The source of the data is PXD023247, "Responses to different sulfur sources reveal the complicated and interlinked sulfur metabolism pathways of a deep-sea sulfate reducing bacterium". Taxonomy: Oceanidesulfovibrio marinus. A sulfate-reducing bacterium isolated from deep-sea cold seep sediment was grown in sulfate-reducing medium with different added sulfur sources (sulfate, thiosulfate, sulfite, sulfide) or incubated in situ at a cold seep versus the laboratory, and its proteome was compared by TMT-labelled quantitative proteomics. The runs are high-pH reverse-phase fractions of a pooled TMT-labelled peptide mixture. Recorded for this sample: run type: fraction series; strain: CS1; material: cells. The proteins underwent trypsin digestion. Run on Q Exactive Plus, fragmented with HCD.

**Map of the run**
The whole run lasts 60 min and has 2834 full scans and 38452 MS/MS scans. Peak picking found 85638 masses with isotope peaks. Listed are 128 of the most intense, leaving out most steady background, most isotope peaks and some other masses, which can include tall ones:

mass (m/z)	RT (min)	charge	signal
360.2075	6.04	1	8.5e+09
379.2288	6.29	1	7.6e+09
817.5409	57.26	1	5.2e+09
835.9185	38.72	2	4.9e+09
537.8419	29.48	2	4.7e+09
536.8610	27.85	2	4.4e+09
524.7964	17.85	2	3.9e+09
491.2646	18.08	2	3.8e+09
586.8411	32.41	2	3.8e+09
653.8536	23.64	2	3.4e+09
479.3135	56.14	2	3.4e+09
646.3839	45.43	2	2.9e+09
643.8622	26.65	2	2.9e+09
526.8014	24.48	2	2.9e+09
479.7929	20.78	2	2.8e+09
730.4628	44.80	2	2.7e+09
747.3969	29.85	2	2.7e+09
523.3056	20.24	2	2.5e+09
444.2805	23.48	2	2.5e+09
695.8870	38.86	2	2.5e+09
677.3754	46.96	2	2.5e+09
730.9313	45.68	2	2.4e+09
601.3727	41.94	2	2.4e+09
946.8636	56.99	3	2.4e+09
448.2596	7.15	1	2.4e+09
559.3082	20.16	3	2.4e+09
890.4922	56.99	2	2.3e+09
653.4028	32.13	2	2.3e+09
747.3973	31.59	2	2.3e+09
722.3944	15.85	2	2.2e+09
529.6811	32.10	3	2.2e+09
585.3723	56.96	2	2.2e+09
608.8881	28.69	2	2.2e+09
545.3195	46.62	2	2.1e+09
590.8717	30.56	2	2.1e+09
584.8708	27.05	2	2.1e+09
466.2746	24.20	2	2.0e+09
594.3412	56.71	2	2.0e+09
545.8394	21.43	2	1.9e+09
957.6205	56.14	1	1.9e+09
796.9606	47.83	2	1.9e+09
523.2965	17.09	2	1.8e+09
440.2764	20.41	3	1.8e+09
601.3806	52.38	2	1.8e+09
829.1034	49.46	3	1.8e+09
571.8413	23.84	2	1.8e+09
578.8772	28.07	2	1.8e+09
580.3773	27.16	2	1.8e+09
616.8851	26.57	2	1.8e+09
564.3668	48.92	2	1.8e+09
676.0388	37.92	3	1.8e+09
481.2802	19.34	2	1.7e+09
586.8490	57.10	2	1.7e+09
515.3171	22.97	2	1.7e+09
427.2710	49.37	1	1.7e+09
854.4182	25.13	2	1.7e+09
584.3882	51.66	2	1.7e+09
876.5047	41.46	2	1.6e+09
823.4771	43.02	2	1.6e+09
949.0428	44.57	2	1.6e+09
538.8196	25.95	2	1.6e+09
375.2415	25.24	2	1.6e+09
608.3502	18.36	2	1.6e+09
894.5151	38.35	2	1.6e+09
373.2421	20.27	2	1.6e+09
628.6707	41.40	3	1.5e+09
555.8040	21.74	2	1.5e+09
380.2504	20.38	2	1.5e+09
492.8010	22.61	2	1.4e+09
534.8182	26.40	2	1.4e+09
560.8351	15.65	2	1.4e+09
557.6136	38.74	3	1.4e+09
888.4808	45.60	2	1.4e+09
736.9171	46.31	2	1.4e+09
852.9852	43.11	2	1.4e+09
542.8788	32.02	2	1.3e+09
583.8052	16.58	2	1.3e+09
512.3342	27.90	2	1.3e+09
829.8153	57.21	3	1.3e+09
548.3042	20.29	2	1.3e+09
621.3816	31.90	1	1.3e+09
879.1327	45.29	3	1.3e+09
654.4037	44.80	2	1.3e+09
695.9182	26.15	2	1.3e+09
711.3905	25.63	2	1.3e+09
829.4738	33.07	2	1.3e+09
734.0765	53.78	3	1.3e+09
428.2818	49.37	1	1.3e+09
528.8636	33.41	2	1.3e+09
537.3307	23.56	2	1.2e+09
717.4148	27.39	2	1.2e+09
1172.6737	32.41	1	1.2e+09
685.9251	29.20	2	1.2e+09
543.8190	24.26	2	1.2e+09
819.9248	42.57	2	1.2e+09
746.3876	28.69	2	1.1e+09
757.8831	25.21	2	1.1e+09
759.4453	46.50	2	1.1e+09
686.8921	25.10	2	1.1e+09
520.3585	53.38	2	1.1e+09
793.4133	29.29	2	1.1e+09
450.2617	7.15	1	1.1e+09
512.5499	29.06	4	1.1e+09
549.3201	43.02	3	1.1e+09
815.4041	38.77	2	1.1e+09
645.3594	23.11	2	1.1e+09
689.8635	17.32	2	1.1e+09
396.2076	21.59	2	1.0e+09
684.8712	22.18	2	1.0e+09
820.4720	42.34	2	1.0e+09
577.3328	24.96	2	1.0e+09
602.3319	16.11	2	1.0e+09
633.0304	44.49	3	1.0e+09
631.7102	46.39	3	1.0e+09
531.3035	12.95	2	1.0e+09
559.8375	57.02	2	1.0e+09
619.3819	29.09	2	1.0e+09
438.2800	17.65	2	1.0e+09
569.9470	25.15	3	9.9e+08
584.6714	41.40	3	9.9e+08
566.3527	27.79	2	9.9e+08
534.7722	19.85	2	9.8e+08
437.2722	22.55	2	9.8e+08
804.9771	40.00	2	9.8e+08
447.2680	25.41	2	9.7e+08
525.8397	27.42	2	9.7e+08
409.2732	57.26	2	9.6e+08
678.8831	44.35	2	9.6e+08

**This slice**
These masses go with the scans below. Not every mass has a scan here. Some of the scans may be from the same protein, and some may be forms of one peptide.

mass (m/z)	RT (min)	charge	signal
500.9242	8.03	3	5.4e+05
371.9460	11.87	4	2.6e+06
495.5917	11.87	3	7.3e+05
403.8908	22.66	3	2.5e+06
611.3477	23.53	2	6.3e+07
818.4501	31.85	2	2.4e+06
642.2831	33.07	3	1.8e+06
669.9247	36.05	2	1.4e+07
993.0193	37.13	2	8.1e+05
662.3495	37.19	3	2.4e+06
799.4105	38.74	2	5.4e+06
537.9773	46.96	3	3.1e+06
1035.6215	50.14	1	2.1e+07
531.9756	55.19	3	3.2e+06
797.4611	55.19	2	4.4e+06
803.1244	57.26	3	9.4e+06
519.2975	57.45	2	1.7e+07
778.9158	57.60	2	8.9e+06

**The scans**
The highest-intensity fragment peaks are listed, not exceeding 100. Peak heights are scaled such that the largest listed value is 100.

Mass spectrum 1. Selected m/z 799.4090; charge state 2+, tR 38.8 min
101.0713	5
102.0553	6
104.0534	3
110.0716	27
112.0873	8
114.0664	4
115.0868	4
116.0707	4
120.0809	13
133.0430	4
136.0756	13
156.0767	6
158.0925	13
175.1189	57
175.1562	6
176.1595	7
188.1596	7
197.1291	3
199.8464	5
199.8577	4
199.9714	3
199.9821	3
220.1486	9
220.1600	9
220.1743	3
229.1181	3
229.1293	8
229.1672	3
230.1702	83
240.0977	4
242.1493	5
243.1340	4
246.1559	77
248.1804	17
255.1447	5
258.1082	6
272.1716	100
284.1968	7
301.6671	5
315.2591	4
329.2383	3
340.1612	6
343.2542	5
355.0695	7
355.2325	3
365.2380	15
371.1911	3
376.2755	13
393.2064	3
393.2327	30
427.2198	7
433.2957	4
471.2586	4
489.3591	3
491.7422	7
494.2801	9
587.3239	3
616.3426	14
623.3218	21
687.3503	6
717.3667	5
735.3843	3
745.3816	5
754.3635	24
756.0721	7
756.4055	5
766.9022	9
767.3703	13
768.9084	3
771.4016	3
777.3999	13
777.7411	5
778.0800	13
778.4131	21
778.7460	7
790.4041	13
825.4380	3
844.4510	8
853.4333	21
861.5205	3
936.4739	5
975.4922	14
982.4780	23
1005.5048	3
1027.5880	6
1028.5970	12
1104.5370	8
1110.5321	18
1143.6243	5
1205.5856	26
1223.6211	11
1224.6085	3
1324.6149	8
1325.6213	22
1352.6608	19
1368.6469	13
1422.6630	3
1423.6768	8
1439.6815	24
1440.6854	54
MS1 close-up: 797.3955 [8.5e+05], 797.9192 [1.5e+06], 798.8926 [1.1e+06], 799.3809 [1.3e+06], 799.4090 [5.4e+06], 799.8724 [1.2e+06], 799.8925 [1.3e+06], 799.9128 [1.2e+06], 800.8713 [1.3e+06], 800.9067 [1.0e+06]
Top candidate: [TMT6plex]-YTEMVEQLEAR [very strong]
Protein: Hemerythrin-like domain-containing protein (E8L03_18430, A0ABX6NJE7)
Matched peaks: 101.0713 = immonium Q; 102.0553 = immonium E; 104.0534 = immonium M; 112.0873 = immonium R-17; 136.0756 = immonium Y; 158.0925 = y1-17; 175.1189 = y1; 229.1293 = y2-17; 230.1702 = tag ion; 246.1559 = y2; 365.2380 = a1; 371.1911 = EQL internal; 393.2327 = b1; 471.2586 = y4-17; 494.2801 = b2; 616.3426 = y5; 623.3218 = b3; 745.3816 = y6; 754.3635 = b4; 790.4041 = precursor-18^2+; 825.4380 = a5; 844.4510 = y7; 853.4333 = b5; 975.4922 = y8; 982.4780 = b6; 1104.5370 = y9; 1110.5321 = b7; 1205.5856 = y10; 1223.6211 = b8; 1352.6608 = b9

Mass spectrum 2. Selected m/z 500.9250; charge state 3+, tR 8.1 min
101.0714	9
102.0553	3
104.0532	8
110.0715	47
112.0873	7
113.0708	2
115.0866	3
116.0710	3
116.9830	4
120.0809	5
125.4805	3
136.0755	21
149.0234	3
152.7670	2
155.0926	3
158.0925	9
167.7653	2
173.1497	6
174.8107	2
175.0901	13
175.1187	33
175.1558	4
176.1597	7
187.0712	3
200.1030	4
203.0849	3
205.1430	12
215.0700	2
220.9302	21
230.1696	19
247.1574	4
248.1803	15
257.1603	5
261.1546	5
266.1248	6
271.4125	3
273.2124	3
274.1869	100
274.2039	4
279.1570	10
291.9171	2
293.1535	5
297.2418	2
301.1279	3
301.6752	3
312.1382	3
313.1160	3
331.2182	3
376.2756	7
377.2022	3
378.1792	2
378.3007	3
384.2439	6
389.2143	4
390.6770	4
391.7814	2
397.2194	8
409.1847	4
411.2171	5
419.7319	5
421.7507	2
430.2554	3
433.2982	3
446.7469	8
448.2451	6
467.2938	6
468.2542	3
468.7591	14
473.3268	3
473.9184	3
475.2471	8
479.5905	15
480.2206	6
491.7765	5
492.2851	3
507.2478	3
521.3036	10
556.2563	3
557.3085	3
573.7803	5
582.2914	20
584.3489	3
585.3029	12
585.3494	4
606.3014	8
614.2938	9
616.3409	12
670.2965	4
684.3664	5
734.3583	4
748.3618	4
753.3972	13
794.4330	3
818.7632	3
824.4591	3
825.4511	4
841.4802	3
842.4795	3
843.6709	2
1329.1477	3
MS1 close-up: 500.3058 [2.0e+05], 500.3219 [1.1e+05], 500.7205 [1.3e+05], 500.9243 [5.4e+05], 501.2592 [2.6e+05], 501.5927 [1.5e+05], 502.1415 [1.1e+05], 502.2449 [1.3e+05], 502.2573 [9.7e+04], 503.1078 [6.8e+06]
Top candidate: [TMT6plex]-AM[Oxidation]HYHQVDVR [very strong]
Protein: Malate synthase G (glcB, A0ABX6NK01)
Matched peaks: 101.0714 = immonium Q; 104.0532 = immonium M; 110.0715 = immonium H; 112.0873 = immonium R-17; 136.0755 = immonium Y; 158.0925 = y1-17; 175.1187 = y1; 230.1696 = tag ion; 257.1603 = y2-17; 266.1248 = HQ internal; 273.2124 = a1; 274.1869 = y2; 293.1535 = b3^2+; 301.1279 = HY internal; 377.2022 = y6^2+; 384.2439 = b2-64; 389.2143 = y3; 448.2451 = b2; 479.5905 = precursor-64^3+; 480.2206 = HQVD internal; 507.2478 = b6^2+; 521.3036 = b3-64; 557.3085 = a3; 585.3029 = b3; 614.2938 = b8^2+; 616.3409 = y5; 684.3664 = b4-64; 748.3618 = b4; 753.3972 = y6

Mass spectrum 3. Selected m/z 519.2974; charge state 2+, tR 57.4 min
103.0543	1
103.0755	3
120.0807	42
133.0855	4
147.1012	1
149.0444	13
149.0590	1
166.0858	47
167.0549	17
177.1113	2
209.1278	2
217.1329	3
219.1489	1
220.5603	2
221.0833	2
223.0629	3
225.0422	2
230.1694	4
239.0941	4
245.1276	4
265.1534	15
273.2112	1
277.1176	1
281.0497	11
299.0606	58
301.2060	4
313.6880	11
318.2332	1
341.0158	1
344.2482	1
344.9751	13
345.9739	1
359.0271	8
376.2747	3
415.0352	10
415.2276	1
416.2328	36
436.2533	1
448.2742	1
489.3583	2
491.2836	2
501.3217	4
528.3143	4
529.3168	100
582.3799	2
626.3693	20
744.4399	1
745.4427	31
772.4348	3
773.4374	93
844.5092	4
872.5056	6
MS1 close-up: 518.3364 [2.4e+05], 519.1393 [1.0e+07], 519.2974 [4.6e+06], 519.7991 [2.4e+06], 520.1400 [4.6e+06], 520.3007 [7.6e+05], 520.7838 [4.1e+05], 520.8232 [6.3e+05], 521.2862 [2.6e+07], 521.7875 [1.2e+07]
Top candidate: [TMT6plex]-ADLPFVF [very strong]
Protein: Hemerythrin-like domain-containing protein (E8L03_18430, A0ABX6NJE7)
Matched peaks: 120.0807 = immonium F; 166.0858 = y1; 217.1329 = PF-28 internal; 230.1694 = tag ion; 245.1276 = PF internal; 265.1534 = y2; 273.2112 = a1; 301.2060 = b1; 416.2328 = b2; 501.3217 = a3; 529.3168 = b3; 626.3693 = b4; 745.4427 = a5; 773.4374 = b5; 844.5092 = a6; 872.5056 = b6

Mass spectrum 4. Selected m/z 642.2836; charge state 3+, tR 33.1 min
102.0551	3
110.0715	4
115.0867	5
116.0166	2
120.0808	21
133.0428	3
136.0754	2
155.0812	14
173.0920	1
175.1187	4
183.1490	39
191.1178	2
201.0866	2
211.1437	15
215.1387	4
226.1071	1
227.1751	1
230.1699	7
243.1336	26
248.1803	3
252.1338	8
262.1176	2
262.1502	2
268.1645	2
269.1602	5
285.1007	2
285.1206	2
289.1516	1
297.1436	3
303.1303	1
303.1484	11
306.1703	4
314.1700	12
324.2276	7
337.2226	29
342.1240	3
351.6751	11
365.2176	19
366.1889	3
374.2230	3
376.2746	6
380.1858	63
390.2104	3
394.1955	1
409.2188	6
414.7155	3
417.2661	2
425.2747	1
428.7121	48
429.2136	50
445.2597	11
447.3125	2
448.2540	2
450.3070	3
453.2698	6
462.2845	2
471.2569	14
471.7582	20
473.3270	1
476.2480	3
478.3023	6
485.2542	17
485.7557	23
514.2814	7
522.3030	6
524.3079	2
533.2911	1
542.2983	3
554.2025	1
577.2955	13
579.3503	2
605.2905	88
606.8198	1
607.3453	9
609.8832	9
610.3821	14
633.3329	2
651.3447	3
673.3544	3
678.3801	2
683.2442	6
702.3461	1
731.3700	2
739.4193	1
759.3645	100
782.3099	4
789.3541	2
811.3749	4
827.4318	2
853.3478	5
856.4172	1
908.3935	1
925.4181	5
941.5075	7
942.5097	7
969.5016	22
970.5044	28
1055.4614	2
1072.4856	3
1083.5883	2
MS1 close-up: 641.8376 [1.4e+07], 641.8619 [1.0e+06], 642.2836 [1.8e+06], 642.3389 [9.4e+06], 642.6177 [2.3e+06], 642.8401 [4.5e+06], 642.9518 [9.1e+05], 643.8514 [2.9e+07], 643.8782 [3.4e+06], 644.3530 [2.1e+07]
Top candidate: M[Oxidation]HGPDEVAFNC[Carbamidomethyl]ELFSR [strong]
Protein: Malate synthase G (glcB, A0ABX6NK01)
Matched peaks: 102.0551 = immonium E; 110.0715 = immonium H; 120.0808 = immonium F; 133.0428 = immonium C(cam); 175.1187 = y1; 262.1502 = y2; 285.1007 = b2; 342.1240 = b3; 409.2188 = y3; 522.3030 = y4; 554.2025 = b5; 633.3329 = y5-18; 651.3447 = y5; 683.2442 = b6; 782.3099 = b7; 789.3541 = b8-64; 811.3749 = y6; 853.3478 = b8; 908.3935 = y7-17; 925.4181 = y7; 1055.4614 = y8-17; 1072.4856 = y8

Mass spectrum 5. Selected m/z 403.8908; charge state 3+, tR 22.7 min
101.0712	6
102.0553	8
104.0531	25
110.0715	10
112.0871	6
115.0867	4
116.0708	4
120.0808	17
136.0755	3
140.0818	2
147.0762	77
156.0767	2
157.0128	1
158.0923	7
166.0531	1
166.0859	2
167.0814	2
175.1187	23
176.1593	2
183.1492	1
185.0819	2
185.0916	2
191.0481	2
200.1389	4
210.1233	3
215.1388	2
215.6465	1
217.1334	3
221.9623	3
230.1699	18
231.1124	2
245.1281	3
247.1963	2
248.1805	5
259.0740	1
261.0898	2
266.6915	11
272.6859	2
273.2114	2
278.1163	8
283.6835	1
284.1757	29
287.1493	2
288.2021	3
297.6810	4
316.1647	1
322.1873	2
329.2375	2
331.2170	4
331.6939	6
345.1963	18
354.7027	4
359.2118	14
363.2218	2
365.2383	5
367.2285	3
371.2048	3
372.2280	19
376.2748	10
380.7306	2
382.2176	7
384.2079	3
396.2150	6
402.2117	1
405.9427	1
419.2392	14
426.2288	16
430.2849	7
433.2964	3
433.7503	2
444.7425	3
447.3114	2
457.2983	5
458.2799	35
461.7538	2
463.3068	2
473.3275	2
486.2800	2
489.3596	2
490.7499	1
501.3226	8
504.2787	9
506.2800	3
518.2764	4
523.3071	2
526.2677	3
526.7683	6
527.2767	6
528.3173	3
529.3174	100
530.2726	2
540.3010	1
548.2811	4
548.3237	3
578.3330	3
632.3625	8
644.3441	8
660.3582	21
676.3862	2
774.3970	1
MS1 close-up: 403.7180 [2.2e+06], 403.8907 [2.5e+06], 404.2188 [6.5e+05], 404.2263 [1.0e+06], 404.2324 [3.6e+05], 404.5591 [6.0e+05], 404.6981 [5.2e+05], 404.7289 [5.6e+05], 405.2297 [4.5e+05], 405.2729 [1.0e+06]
Top candidate: [TMT6plex]-EFREPFR [very strong]
Protein: Two-component system response regulator (DQK91_14690, A0A6P1ZHB4)
Matched peaks: 102.0553 = immonium E; 112.0871 = immonium R-17; 120.0808 = immonium F; 158.0923 = y1-17; 175.1187 = y1; 210.1233 = y3^2+; 230.1699 = tag ion; 322.1873 = y2; 331.2170 = a1; 331.6939 = b3^2+; 359.2118 = b1; 396.2150 = b4^2+; 402.2117 = y3-17; 419.2392 = y3; 426.2288 = y6^2+; 444.7425 = b5^2+; 506.2800 = b2; 518.2764 = b6^2+; 530.2726 = y4-18; 548.2811 = y4; 774.3970 = b4-17

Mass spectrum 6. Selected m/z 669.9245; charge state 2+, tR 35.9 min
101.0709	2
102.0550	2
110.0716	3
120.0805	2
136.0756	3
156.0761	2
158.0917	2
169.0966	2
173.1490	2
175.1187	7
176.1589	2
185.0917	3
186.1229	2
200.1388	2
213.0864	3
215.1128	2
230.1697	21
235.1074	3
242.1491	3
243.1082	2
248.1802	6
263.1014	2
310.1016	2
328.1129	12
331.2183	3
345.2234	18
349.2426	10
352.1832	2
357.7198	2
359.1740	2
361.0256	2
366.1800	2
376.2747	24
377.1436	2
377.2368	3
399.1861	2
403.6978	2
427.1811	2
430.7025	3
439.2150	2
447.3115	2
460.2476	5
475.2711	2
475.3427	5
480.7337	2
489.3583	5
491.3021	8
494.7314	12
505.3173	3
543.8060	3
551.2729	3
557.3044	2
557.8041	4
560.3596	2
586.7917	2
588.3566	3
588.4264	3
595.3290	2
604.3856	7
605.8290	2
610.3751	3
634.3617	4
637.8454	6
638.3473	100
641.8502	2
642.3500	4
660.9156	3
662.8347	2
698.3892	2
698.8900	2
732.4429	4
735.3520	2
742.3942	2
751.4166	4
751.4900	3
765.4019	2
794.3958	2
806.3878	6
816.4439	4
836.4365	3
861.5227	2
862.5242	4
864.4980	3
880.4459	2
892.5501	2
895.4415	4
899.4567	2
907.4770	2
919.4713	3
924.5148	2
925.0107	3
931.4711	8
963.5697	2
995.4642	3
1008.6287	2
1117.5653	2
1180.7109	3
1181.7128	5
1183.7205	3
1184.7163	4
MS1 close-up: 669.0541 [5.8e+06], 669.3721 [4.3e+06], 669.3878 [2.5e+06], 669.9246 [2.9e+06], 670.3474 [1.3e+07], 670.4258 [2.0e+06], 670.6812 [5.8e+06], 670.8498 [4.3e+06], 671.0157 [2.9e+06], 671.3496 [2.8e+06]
Top candidate: [TMT6plex]-TGSIYIVK[TMT6plex] [moderate]
Protein: Malate synthase G (glcB, A0ABX6NK01), if the peptide is right
Matched peaks: 136.0756 = immonium Y; 230.1697 = tag ion; 331.2183 = b1; 376.2747 = y1; 475.2711 = b3; 475.3427 = y2; 560.3596 = a4; 588.3566 = b4; 588.4264 = y3; 660.9156 = precursor-18^2+; 751.4166 = b5; 751.4900 = y4; 864.4980 = b6; 963.5697 = b7; 1008.6287 = y7

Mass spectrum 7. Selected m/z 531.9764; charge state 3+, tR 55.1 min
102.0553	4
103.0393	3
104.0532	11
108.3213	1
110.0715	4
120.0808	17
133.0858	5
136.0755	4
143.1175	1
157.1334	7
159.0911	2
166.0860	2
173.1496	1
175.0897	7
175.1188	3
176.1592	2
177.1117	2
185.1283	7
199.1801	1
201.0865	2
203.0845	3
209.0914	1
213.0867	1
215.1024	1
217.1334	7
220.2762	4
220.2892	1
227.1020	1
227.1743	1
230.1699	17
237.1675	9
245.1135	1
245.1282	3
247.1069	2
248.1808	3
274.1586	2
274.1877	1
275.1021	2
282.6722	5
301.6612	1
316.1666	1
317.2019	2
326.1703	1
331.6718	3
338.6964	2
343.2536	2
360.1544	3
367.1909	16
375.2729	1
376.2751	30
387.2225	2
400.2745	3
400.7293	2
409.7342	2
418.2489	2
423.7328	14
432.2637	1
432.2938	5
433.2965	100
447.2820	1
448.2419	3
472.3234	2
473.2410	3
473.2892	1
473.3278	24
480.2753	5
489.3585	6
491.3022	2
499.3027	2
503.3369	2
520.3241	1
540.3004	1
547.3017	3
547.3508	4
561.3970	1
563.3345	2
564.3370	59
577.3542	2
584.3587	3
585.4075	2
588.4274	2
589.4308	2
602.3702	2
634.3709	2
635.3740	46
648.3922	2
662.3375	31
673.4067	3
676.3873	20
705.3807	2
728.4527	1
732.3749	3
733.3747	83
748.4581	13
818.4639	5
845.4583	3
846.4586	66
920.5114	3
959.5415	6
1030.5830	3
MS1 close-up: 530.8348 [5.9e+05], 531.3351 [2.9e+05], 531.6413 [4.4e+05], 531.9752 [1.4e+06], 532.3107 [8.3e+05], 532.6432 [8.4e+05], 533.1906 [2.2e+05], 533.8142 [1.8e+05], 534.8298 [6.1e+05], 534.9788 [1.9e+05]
Top candidate: [TMT6plex]-SMVDAILAMGK[TMT6plex] [very strong]
Protein: Two-component system response regulator (DQK91_14690, A0A6P1ZHB4)
Matched peaks: 104.0532 = immonium M; 157.1334 = AI-28 internal; 175.0897 = AM-28 internal; 185.1283 = AI internal; 199.1801 = IL-28 internal; 203.0845 = AM internal; 215.1024 = VD internal; 227.1743 = IL internal; 230.1699 = tag ion; 274.1586 = y3-17^2+; 282.6722 = y3^2+; 316.1666 = LAM internal; 317.2019 = b1; 376.2751 = y1; 433.2965 = y2; 448.2419 = b2; 564.3370 = y3; 635.3740 = y4; 662.3375 = b4; 705.3807 = a5; 733.3747 = b5; 748.4581 = y5; 818.4639 = a6; 846.4586 = b6; 959.5415 = b7; 1030.5830 = b8

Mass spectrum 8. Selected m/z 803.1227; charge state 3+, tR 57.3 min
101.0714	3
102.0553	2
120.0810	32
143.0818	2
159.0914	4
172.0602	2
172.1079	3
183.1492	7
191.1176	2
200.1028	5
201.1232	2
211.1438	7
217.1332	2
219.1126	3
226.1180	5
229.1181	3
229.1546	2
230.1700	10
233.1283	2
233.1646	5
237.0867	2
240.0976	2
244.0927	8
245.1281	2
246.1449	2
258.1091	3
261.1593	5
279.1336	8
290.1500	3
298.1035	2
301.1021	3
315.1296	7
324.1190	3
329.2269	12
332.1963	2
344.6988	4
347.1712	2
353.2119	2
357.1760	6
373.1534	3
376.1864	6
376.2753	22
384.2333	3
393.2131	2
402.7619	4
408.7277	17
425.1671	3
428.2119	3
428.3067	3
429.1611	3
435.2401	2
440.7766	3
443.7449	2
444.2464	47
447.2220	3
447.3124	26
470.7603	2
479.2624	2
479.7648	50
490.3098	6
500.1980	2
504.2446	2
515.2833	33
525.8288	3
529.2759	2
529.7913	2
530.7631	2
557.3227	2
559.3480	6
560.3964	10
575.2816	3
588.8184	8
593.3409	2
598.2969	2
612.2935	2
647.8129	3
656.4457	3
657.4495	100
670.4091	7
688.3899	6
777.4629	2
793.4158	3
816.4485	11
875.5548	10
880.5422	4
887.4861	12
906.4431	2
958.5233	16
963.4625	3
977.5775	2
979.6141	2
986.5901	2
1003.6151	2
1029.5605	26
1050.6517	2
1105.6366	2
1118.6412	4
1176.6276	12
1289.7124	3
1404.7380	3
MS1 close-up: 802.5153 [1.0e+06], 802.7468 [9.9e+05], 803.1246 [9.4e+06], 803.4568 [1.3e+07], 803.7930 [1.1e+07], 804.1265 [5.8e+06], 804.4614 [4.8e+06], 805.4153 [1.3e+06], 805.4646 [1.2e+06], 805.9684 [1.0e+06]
Top candidate: [TMT6plex]-VVMEQAAAFLDQAFPLAK[TMT6plex] [very strong]
Protein: Malate synthase G (glcB, A0ABX6NK01)
Matched peaks: 101.0714 = immonium Q; 102.0553 = immonium E; 120.0810 = immonium F; 143.0818 = AA internal; 172.1079 = QA-28 internal; 183.1492 = PL-28 internal; 191.1176 = AF-28 internal; 200.1028 = QA internal; 201.1232 = LD-28 internal; 211.1438 = PL internal; 217.1332 = FP-28 internal; 219.1126 = AF internal; 229.1181 = LD internal; 230.1700 = tag ion; 233.1646 = FL-28 internal; 240.0976 = EQ-18 internal; 244.0927 = DQ internal; 245.1281 = FP internal; 258.1091 = EQ internal; 261.1593 = FL internal; 290.1500 = AAF internal; 315.1296 = DQA internal; 329.2269 = y4^2+; 332.1963 = AFL internal; 347.1712 = QAF internal; 357.1760 = LDQ internal; 376.1864 = FLD internal; 376.2753 = y1; 402.7619 = y5^2+; 428.2119 = LDQA internal; 428.3067 = b2; 447.2220 = AFLD internal; 447.3124 = y2; 504.2446 = FLDQ internal; 559.3480 = b3; 560.3964 = y3; 657.4495 = y4; 688.3899 = b4; 816.4485 = b5; 875.5548 = y6; 887.4861 = b6; 958.5233 = b7; 986.5901 = y7-17; 1003.6151 = y7; 1029.5605 = b8; 1118.6412 = y8; 1176.6276 = b9; 1289.7124 = b10; 1404.7380 = b11

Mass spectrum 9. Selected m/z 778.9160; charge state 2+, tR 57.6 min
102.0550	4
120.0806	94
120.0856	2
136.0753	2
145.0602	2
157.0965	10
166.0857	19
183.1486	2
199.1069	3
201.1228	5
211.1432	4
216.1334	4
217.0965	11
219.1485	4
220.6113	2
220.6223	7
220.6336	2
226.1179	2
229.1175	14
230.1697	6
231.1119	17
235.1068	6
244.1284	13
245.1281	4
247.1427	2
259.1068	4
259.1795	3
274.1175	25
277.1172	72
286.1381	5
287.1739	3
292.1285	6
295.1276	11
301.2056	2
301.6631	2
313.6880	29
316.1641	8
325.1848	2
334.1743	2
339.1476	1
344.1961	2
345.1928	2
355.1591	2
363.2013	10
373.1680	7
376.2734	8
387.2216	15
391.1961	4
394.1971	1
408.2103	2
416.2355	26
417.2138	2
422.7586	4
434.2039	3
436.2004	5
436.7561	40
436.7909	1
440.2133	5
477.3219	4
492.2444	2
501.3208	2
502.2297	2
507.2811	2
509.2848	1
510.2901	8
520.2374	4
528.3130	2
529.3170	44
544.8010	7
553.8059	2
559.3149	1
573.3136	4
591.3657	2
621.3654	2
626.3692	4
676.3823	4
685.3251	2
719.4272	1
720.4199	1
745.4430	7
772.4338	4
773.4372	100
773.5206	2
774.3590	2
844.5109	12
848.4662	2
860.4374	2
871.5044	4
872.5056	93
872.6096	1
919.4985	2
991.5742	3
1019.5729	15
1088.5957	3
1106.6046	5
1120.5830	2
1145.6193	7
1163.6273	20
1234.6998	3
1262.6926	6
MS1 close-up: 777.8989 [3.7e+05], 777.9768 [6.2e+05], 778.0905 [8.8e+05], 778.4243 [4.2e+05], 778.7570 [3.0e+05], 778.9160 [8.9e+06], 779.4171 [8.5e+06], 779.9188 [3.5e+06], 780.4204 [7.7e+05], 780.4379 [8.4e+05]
Compared with scan 3, the neutral mass is about 519.24 Da heavier. The peaks in common include scan 3's b1, b2, b3, b4, b5, b6 and y1.
Top candidate: [TMT6plex]-ADLPFVFSGVEF [very strong]
Protein: Hemerythrin-like domain-containing protein (E8L03_18430, A0ABX6NJE7)
Matched peaks: 102.0550 = immonium E; 120.0806 = immonium F; 145.0602 = SG internal; 157.0965 = GV internal; 166.0857 = y1; 183.1486 = LP-28 internal; 201.1228 = DL-28 internal; 211.1432 = LP internal; 217.0965 = FS-18 internal; 219.1485 = FV-28 internal; 226.1179 = SGV-18 internal; 229.1175 = DL internal; 230.1697 = tag ion; 235.1068 = FS internal; 244.1284 = SGV internal; 245.1281 = PF internal; 247.1427 = FV internal; 274.1175 = FSG-18 internal; 277.1172 = y2-18; 286.1381 = GVE internal; 292.1285 = FSG internal; 295.1276 = y2; 301.2056 = b1; 316.1641 = VFS-18 internal; 334.1743 = VFS internal; 344.1961 = PFV internal; 373.1680 = SGVE internal; 391.1961 = VFSG internal; 394.1971 = y3; 416.2355 = b2; 501.3208 = a3; 520.2374 = y5-18; 529.3170 = b3; 626.3692 = b4; 745.4430 = a5; 773.4372 = b5; 844.5109 = a6; 872.5056 = b6; 991.5742 = a7; 1019.5729 = b7; 1088.5957 = b8-18; 1106.6046 = b8; 1145.6193 = b9-18; 1163.6273 = b9; 1234.6998 = a10; 1262.6926 = b10

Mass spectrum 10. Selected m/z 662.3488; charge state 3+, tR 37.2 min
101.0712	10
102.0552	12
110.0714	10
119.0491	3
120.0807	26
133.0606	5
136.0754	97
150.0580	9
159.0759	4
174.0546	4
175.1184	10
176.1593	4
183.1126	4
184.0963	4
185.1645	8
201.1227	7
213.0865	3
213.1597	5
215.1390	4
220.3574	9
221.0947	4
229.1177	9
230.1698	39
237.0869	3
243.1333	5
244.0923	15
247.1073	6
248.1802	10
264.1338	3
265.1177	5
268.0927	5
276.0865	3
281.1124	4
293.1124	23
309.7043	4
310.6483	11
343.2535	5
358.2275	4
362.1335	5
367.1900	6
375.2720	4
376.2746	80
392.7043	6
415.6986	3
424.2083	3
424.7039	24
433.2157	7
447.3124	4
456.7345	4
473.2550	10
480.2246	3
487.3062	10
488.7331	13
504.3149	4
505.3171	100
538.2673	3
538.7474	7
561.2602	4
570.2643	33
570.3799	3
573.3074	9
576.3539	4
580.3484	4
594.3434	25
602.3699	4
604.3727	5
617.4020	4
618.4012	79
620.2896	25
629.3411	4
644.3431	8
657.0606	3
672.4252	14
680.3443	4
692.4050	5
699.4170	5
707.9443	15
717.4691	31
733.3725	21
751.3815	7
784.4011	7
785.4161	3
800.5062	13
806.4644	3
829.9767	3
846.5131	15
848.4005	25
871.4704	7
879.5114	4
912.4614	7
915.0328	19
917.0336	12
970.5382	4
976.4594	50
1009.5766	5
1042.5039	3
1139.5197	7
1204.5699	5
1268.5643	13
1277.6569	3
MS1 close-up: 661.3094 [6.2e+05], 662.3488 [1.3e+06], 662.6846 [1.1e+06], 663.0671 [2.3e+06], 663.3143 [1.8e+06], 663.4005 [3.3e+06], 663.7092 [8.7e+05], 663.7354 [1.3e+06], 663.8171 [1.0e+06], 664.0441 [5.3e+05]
Top candidate: [TMT6plex]-QDM[Oxidation]LDQYEVLEK[TMT6plex] [very strong]
Protein: Hemerythrin-like domain-containing protein (E8L03_18430, A0ABX6NJE7)
Matched peaks: 101.0712 = immonium Q; 102.0552 = immonium E; 136.0754 = immonium Y; 185.1645 = VL-28 internal; 201.1227 = LD-28 internal; 213.1597 = VL internal; 215.1390 = LE-28 internal; 229.1177 = LD internal; 230.1698 = tag ion; 243.1333 = LE internal; 244.0923 = DQ internal; 265.1177 = YE-28 internal; 293.1124 = YE internal; 309.7043 = y3^2+; 358.2275 = b1; 376.2746 = y1; 473.2550 = b2; 487.3062 = y2-18; 505.3171 = y2; 618.4012 = y3; 620.2896 = b3; 717.4691 = y4; 733.3725 = b4; 784.4011 = b5-64; 846.5131 = y5; 848.4005 = b5; 912.4614 = b6-64; 976.4594 = b6; 1009.5766 = y6; 1139.5197 = b7; 1204.5699 = b8-64; 1268.5643 = b8

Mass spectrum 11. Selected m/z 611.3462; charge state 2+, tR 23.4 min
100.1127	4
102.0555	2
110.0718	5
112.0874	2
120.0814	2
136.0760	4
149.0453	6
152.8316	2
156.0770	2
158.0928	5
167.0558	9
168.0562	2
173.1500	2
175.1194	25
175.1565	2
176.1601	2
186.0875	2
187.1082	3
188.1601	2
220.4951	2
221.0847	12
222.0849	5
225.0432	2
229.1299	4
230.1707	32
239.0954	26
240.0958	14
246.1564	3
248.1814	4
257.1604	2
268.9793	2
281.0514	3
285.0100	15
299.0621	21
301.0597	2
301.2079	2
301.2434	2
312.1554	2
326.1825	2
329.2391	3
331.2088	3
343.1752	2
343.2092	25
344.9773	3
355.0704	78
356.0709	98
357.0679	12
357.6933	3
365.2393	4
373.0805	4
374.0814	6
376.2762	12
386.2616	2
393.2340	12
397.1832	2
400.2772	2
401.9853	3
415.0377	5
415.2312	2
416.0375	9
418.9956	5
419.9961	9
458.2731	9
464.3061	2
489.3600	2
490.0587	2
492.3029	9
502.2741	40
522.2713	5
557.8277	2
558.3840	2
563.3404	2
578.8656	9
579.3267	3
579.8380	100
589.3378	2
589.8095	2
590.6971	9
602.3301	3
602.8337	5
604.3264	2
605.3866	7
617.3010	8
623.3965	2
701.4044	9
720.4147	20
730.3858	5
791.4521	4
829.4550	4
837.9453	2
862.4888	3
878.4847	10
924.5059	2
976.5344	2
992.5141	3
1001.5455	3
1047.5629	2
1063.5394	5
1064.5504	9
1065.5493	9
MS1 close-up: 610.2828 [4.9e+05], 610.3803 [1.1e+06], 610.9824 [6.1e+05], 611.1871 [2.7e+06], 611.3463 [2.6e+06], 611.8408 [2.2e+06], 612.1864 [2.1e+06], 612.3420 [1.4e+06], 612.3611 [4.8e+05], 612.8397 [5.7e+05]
Top candidate: [TMT6plex]-YVLN[Deamidated]AANAR [very strong]
Protein: Malate synthase G (glcB, A0ABX6NK01)
Matched peaks: 112.0874 = immonium R-17; 136.0760 = immonium Y; 158.0928 = y1-17; 175.1194 = y1; 229.1299 = y2-17; 230.1707 = tag ion; 246.1564 = y2; 343.1752 = y3-17; 365.2393 = a1; 393.2340 = b1; 415.2312 = y8^2+; 464.3061 = a2; 492.3029 = b2; 502.2741 = y5; 602.8337 = precursor-17^2+; 605.3866 = b3; 617.3010 = y6; 720.4147 = b4; 730.3858 = y7; 791.4521 = b5; 829.4550 = y8; 862.4888 = b6; 976.5344 = b7; 1047.5629 = b8

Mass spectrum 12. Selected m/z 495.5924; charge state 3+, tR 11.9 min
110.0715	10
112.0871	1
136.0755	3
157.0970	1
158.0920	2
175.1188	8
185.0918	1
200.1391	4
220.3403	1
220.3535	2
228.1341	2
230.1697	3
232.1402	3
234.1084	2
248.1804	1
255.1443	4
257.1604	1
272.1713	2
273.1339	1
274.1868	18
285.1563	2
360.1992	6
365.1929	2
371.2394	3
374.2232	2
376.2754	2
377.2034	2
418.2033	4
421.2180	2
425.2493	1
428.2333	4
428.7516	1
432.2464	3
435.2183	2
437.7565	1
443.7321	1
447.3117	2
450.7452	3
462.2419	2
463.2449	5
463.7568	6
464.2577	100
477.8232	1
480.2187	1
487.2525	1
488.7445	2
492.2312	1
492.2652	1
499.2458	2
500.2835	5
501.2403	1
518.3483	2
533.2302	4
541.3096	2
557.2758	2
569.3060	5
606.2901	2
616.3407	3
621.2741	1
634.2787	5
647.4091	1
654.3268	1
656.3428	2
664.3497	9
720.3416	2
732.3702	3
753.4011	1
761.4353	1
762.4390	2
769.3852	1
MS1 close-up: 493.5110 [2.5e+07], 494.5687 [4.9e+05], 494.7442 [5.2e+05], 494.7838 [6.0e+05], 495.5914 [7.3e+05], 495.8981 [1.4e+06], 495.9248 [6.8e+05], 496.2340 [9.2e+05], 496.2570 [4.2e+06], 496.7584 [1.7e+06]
Against scan 2, this peptide measures about 16.00 Da lighter. Recurring here: that scan's y1, y2, y5, y6 and y6^2+. Moved by the same mass, divided by the ion's charge: scan 2's b2 to 432.2464, b3 to 569.3060, b3^2+ to 285.1563, b4 to 732.3702, b6^2+ to 499.2458.
Top candidate: [TMT6plex]-AMHYHQVDVR [very strong]
Protein: Malate synthase G (glcB, A0ABX6NK01)
Matched peaks: 110.0715 = immonium H; 112.0871 = immonium R-17; 136.0755 = immonium Y; 158.0920 = y1-17; 175.1188 = y1; 230.1697 = tag ion; 257.1604 = y2-17; 274.1868 = y2; 285.1563 = b3^2+; 365.1929 = HQV internal; 377.2034 = y6^2+; 432.2464 = b2; 435.2183 = b5^2+; 480.2187 = HQVD internal; 499.2458 = b6^2+; 541.3096 = a3; 569.3060 = b3; 606.2901 = b8^2+; 616.3407 = y5; 732.3702 = b4; 753.4011 = y6

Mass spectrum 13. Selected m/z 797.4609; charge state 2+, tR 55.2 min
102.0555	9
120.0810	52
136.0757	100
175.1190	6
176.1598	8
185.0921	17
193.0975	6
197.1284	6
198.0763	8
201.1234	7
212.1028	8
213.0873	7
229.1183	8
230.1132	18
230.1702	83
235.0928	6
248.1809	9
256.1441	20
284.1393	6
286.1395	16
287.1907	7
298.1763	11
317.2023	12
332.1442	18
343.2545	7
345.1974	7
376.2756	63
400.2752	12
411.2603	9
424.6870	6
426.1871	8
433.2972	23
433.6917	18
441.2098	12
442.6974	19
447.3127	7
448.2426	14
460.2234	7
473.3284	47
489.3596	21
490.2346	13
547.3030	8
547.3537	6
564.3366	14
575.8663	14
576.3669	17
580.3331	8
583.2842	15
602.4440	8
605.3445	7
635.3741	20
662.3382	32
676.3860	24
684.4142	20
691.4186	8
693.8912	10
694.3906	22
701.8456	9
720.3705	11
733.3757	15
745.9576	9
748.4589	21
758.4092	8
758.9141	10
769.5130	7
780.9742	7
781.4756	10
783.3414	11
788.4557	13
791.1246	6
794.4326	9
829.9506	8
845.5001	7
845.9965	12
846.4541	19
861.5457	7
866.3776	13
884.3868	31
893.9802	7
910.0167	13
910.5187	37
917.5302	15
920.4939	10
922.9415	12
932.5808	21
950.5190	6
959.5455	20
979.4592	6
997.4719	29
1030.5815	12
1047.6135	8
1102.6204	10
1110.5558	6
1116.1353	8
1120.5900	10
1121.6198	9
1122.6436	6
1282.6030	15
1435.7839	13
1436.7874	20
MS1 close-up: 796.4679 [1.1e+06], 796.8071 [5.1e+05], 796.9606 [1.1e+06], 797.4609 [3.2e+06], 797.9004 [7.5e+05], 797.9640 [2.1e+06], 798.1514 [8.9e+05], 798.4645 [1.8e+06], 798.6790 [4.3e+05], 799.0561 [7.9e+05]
Same neutral mass as scan 7, at another charge and at about the same time. Shared peaks include scan 7's b6, b7, b8, y1, y2, y3, y4 and y5.
Top candidate: [TMT6plex]-SMVDAILAMGK[TMT6plex] [very strong]
Protein: Two-component system response regulator (DQK91_14690, A0A6P1ZHB4)
Matched peaks: 230.1702 = tag ion; 286.1395 = VDA internal; 317.2023 = b1; 376.2756 = y1; 433.2972 = y2; 448.2426 = b2; 564.3366 = y3; 635.3741 = y4; 662.3382 = b4; 733.3757 = b5; 748.4589 = y5; 788.4557 = precursor-18^2+; 846.4541 = b6; 861.5457 = y6; 932.5808 = y7; 959.5455 = b7; 1030.5815 = b8; 1047.6135 = y8

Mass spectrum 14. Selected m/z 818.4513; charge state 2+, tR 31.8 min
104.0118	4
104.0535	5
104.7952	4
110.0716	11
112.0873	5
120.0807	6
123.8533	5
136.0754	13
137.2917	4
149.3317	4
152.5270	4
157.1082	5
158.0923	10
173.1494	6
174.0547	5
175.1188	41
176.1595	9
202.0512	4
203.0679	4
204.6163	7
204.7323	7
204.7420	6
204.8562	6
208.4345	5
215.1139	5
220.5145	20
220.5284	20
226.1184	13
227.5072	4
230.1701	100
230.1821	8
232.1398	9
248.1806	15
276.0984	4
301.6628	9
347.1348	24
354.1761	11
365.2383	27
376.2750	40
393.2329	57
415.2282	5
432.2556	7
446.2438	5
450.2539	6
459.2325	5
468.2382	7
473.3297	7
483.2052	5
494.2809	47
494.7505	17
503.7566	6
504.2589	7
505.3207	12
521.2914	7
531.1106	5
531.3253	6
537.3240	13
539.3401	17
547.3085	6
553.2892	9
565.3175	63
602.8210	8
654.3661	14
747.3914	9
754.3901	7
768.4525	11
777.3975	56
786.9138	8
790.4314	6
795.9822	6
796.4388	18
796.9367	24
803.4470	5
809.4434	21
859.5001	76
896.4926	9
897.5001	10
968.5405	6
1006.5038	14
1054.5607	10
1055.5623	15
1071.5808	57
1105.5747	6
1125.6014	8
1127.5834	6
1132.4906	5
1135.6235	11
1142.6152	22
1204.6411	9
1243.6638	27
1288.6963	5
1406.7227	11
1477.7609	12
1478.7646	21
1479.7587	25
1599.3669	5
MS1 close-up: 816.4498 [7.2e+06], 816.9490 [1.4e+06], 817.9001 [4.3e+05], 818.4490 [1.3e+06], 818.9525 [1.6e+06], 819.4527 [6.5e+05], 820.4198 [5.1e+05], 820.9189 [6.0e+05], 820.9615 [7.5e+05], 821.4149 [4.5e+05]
Top candidate: [TMT6plex]-YTAPDGTAVVLSGR [very strong]
Protein: Malate synthase G (glcB, A0ABX6NK01)
Matched peaks: 112.0873 = immonium R-17; 136.0754 = immonium Y; 157.1082 = y1-18; 158.0923 = y1-17; 175.1188 = y1; 215.1139 = y2-17; 230.1701 = tag ion; 232.1398 = y2; 365.2383 = a1; 393.2329 = b1; 415.2282 = y4-17; 432.2556 = y4; 494.2809 = b2; 531.3253 = y5; 537.3240 = a3; 547.3085 = b3-18; 565.3175 = b3; 777.3975 = b5; 809.4434 = precursor-18^2+; 859.5001 = y9; 1006.5038 = b8; 1054.5607 = y11-17; 1071.5808 = y11; 1105.5747 = b9; 1142.6152 = y12; 1204.6411 = b10; 1243.6638 = y13

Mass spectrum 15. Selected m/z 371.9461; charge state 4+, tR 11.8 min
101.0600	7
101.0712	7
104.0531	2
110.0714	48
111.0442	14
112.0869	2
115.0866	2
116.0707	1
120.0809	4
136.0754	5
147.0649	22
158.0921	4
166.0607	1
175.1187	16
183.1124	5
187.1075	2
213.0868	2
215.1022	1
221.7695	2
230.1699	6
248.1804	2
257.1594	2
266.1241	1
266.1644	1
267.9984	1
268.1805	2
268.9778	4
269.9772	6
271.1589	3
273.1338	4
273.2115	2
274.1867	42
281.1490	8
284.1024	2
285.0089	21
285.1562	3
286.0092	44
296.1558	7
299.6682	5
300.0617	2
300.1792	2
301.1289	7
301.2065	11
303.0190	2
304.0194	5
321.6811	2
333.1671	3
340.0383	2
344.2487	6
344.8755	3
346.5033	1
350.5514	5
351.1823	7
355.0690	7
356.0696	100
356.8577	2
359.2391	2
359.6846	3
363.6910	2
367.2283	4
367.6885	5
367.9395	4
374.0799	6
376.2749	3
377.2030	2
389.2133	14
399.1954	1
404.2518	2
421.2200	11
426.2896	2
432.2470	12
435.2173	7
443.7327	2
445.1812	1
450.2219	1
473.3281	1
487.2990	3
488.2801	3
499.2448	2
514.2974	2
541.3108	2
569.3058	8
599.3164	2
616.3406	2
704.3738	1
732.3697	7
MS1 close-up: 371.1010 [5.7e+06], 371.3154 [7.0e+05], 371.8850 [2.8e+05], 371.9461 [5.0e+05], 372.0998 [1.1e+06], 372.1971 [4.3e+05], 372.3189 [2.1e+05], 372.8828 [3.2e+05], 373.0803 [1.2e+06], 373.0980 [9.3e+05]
The same neutral mass as scan 12, in a different charge state and at about the same time. Recurring here: scan 12's b3^2+, b4, b5^2+, b6^2+, y1, y2, y5 and y6^2+.
Top candidate: [TMT6plex]-AMHYHQVDVR [very strong]
Protein: Malate synthase G (glcB, A0ABX6NK01)
Matched peaks: 101.0712 = immonium Q; 104.0531 = immonium M; 110.0714 = immonium H; 112.0869 = immonium R-17; 136.0754 = immonium Y; 158.0921 = y1-17; 175.1187 = y1; 230.1699 = tag ion; 257.1594 = y2-17; 273.2115 = a1; 274.1867 = y2; 285.1562 = b3^2+; 299.6682 = y5-18^2+; 301.2065 = b1; 333.1671 = b6^3+; 367.6885 = precursor-17^4+; 367.9395 = precursor-17^4+ 13C; 377.2030 = y6^2+; 389.2133 = y3; 404.2518 = a2; 432.2470 = b2; 435.2173 = b5^2+; 450.2219 = y7-17^2+; 488.2801 = y4; 499.2448 = b6^2+; 541.3108 = a3; 569.3058 = b3; 599.3164 = y5-17; 616.3406 = y5; 704.3738 = a4; 732.3697 = b4

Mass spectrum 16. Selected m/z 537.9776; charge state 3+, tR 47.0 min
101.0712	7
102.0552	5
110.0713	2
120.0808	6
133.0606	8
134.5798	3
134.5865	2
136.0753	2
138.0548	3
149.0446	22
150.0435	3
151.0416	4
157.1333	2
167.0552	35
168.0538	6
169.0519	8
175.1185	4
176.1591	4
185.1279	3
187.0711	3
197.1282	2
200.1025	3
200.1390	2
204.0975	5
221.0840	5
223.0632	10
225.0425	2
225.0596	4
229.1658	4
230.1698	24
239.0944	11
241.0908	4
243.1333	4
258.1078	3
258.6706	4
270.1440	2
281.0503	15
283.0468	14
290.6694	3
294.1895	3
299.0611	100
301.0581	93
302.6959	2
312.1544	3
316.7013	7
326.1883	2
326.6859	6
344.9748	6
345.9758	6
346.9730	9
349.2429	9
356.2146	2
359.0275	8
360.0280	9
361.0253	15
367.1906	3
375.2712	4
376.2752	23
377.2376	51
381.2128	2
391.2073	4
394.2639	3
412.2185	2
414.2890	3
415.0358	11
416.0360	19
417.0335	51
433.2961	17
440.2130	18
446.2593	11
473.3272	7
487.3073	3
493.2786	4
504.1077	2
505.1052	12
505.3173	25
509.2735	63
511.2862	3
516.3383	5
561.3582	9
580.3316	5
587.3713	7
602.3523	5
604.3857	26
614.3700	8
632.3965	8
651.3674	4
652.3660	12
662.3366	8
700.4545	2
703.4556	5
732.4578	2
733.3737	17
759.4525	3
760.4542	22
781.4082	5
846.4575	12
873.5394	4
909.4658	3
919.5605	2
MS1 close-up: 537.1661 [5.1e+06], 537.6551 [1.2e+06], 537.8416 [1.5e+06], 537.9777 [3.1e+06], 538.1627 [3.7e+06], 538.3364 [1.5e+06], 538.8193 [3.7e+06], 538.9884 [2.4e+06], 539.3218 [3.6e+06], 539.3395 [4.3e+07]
Top candidate: [TMT6plex]-SMVDAILAM[Oxidation]GK[TMT6plex] isolated at M+2 [moderate]
Protein: Two-component system response regulator (DQK91_14690, A0A6P1ZHB4), if the peptide is right
Matched peaks: 230.1698 = tag ion; 258.6706 = y3-64^2+; 290.6694 = y3^2+; 294.1895 = y4-64^2+; 326.1883 = y4^2+; 376.2752 = y1; 433.2961 = y2; 580.3316 = y3; 587.3713 = y4-64; 651.3674 = y4; 652.3660 = y4 13C; 662.3366 = b4; 700.4545 = y5-64; 733.3737 = b5; 846.4575 = b6

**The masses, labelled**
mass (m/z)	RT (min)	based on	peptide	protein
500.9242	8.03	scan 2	[TMT6plex]-AM[Oxidation]HYHQVDVR	glcB
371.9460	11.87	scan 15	[TMT6plex]-AMHYHQVDVR	glcB
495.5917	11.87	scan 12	[TMT6plex]-AMHYHQVDVR	glcB
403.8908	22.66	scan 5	[TMT6plex]-EFREPFR	Two-component system response regulator (A0A6P1ZHB4)
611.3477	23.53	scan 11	[TMT6plex]-YVLN[Deamidated]AANAR	glcB
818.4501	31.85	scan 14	[TMT6plex]-YTAPDGTAVVLSGR	glcB
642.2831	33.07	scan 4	M[Oxidation]HGPDEVAFNC[Carbamidomethyl]ELFSR	glcB
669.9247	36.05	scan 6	[TMT6plex]-TGSIYIVK[TMT6plex] (uncertain)	glcB, if the peptide is right
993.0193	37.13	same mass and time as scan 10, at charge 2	[TMT6plex]-QDM[Oxidation]LDQYEVLEK[TMT6plex]	Hemerythrin-like domain-containing protein (A0ABX6NJE7)
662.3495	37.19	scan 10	[TMT6plex]-QDM[Oxidation]LDQYEVLEK[TMT6plex]	Hemerythrin-like domain-containing protein (A0ABX6NJE7)
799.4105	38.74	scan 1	[TMT6plex]-YTEMVEQLEAR	Hemerythrin-like domain-containing protein (A0ABX6NJE7)
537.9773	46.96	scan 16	[TMT6plex]-SMVDAILAM[Oxidation]GK[TMT6plex] isolated at M+2 (uncertain)	Two-component system response regulator (A0A6P1ZHB4), if the peptide is right
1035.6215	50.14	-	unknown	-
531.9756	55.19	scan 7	[TMT6plex]-SMVDAILAMGK[TMT6plex]	Two-component system response regulator (A0A6P1ZHB4)
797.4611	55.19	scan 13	[TMT6plex]-SMVDAILAMGK[TMT6plex]	Two-component system response regulator (A0A6P1ZHB4)
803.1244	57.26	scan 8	[TMT6plex]-VVMEQAAAFLDQAFPLAK[TMT6plex]	glcB
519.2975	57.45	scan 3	[TMT6plex]-ADLPFVF	Hemerythrin-like domain-containing protein (A0ABX6NJE7)
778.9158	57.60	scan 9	[TMT6plex]-ADLPFVFSGVEF	Hemerythrin-like domain-containing protein (A0ABX6NJE7)

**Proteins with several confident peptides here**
- Scans 1, 3, 9 and 10: 4 peptides of Hemerythrin-like domain-containing protein (E8L03_18430, A0ABX6NJE7). These scans cover residues 49-60, 163-174 and 181-191 of its 192 residues.
- Scans 2, 4, 8, 11, 12, 14 and 15: 5 peptides of Malate synthase G (glcB, A0ABX6NK01). These scans cover residues 124-132, 165-182, 322-335, 399-414 and 551-560 of its 727 residues. Scan 6 may belong here too.
- Scans 5, 7 and 13: 2 peptides of Two-component system response regulator (DQK91_14690, A0A6P1ZHB4). These scans cover residues 402-408 and 679-689 of its 749 residues. Scan 16 may belong here too.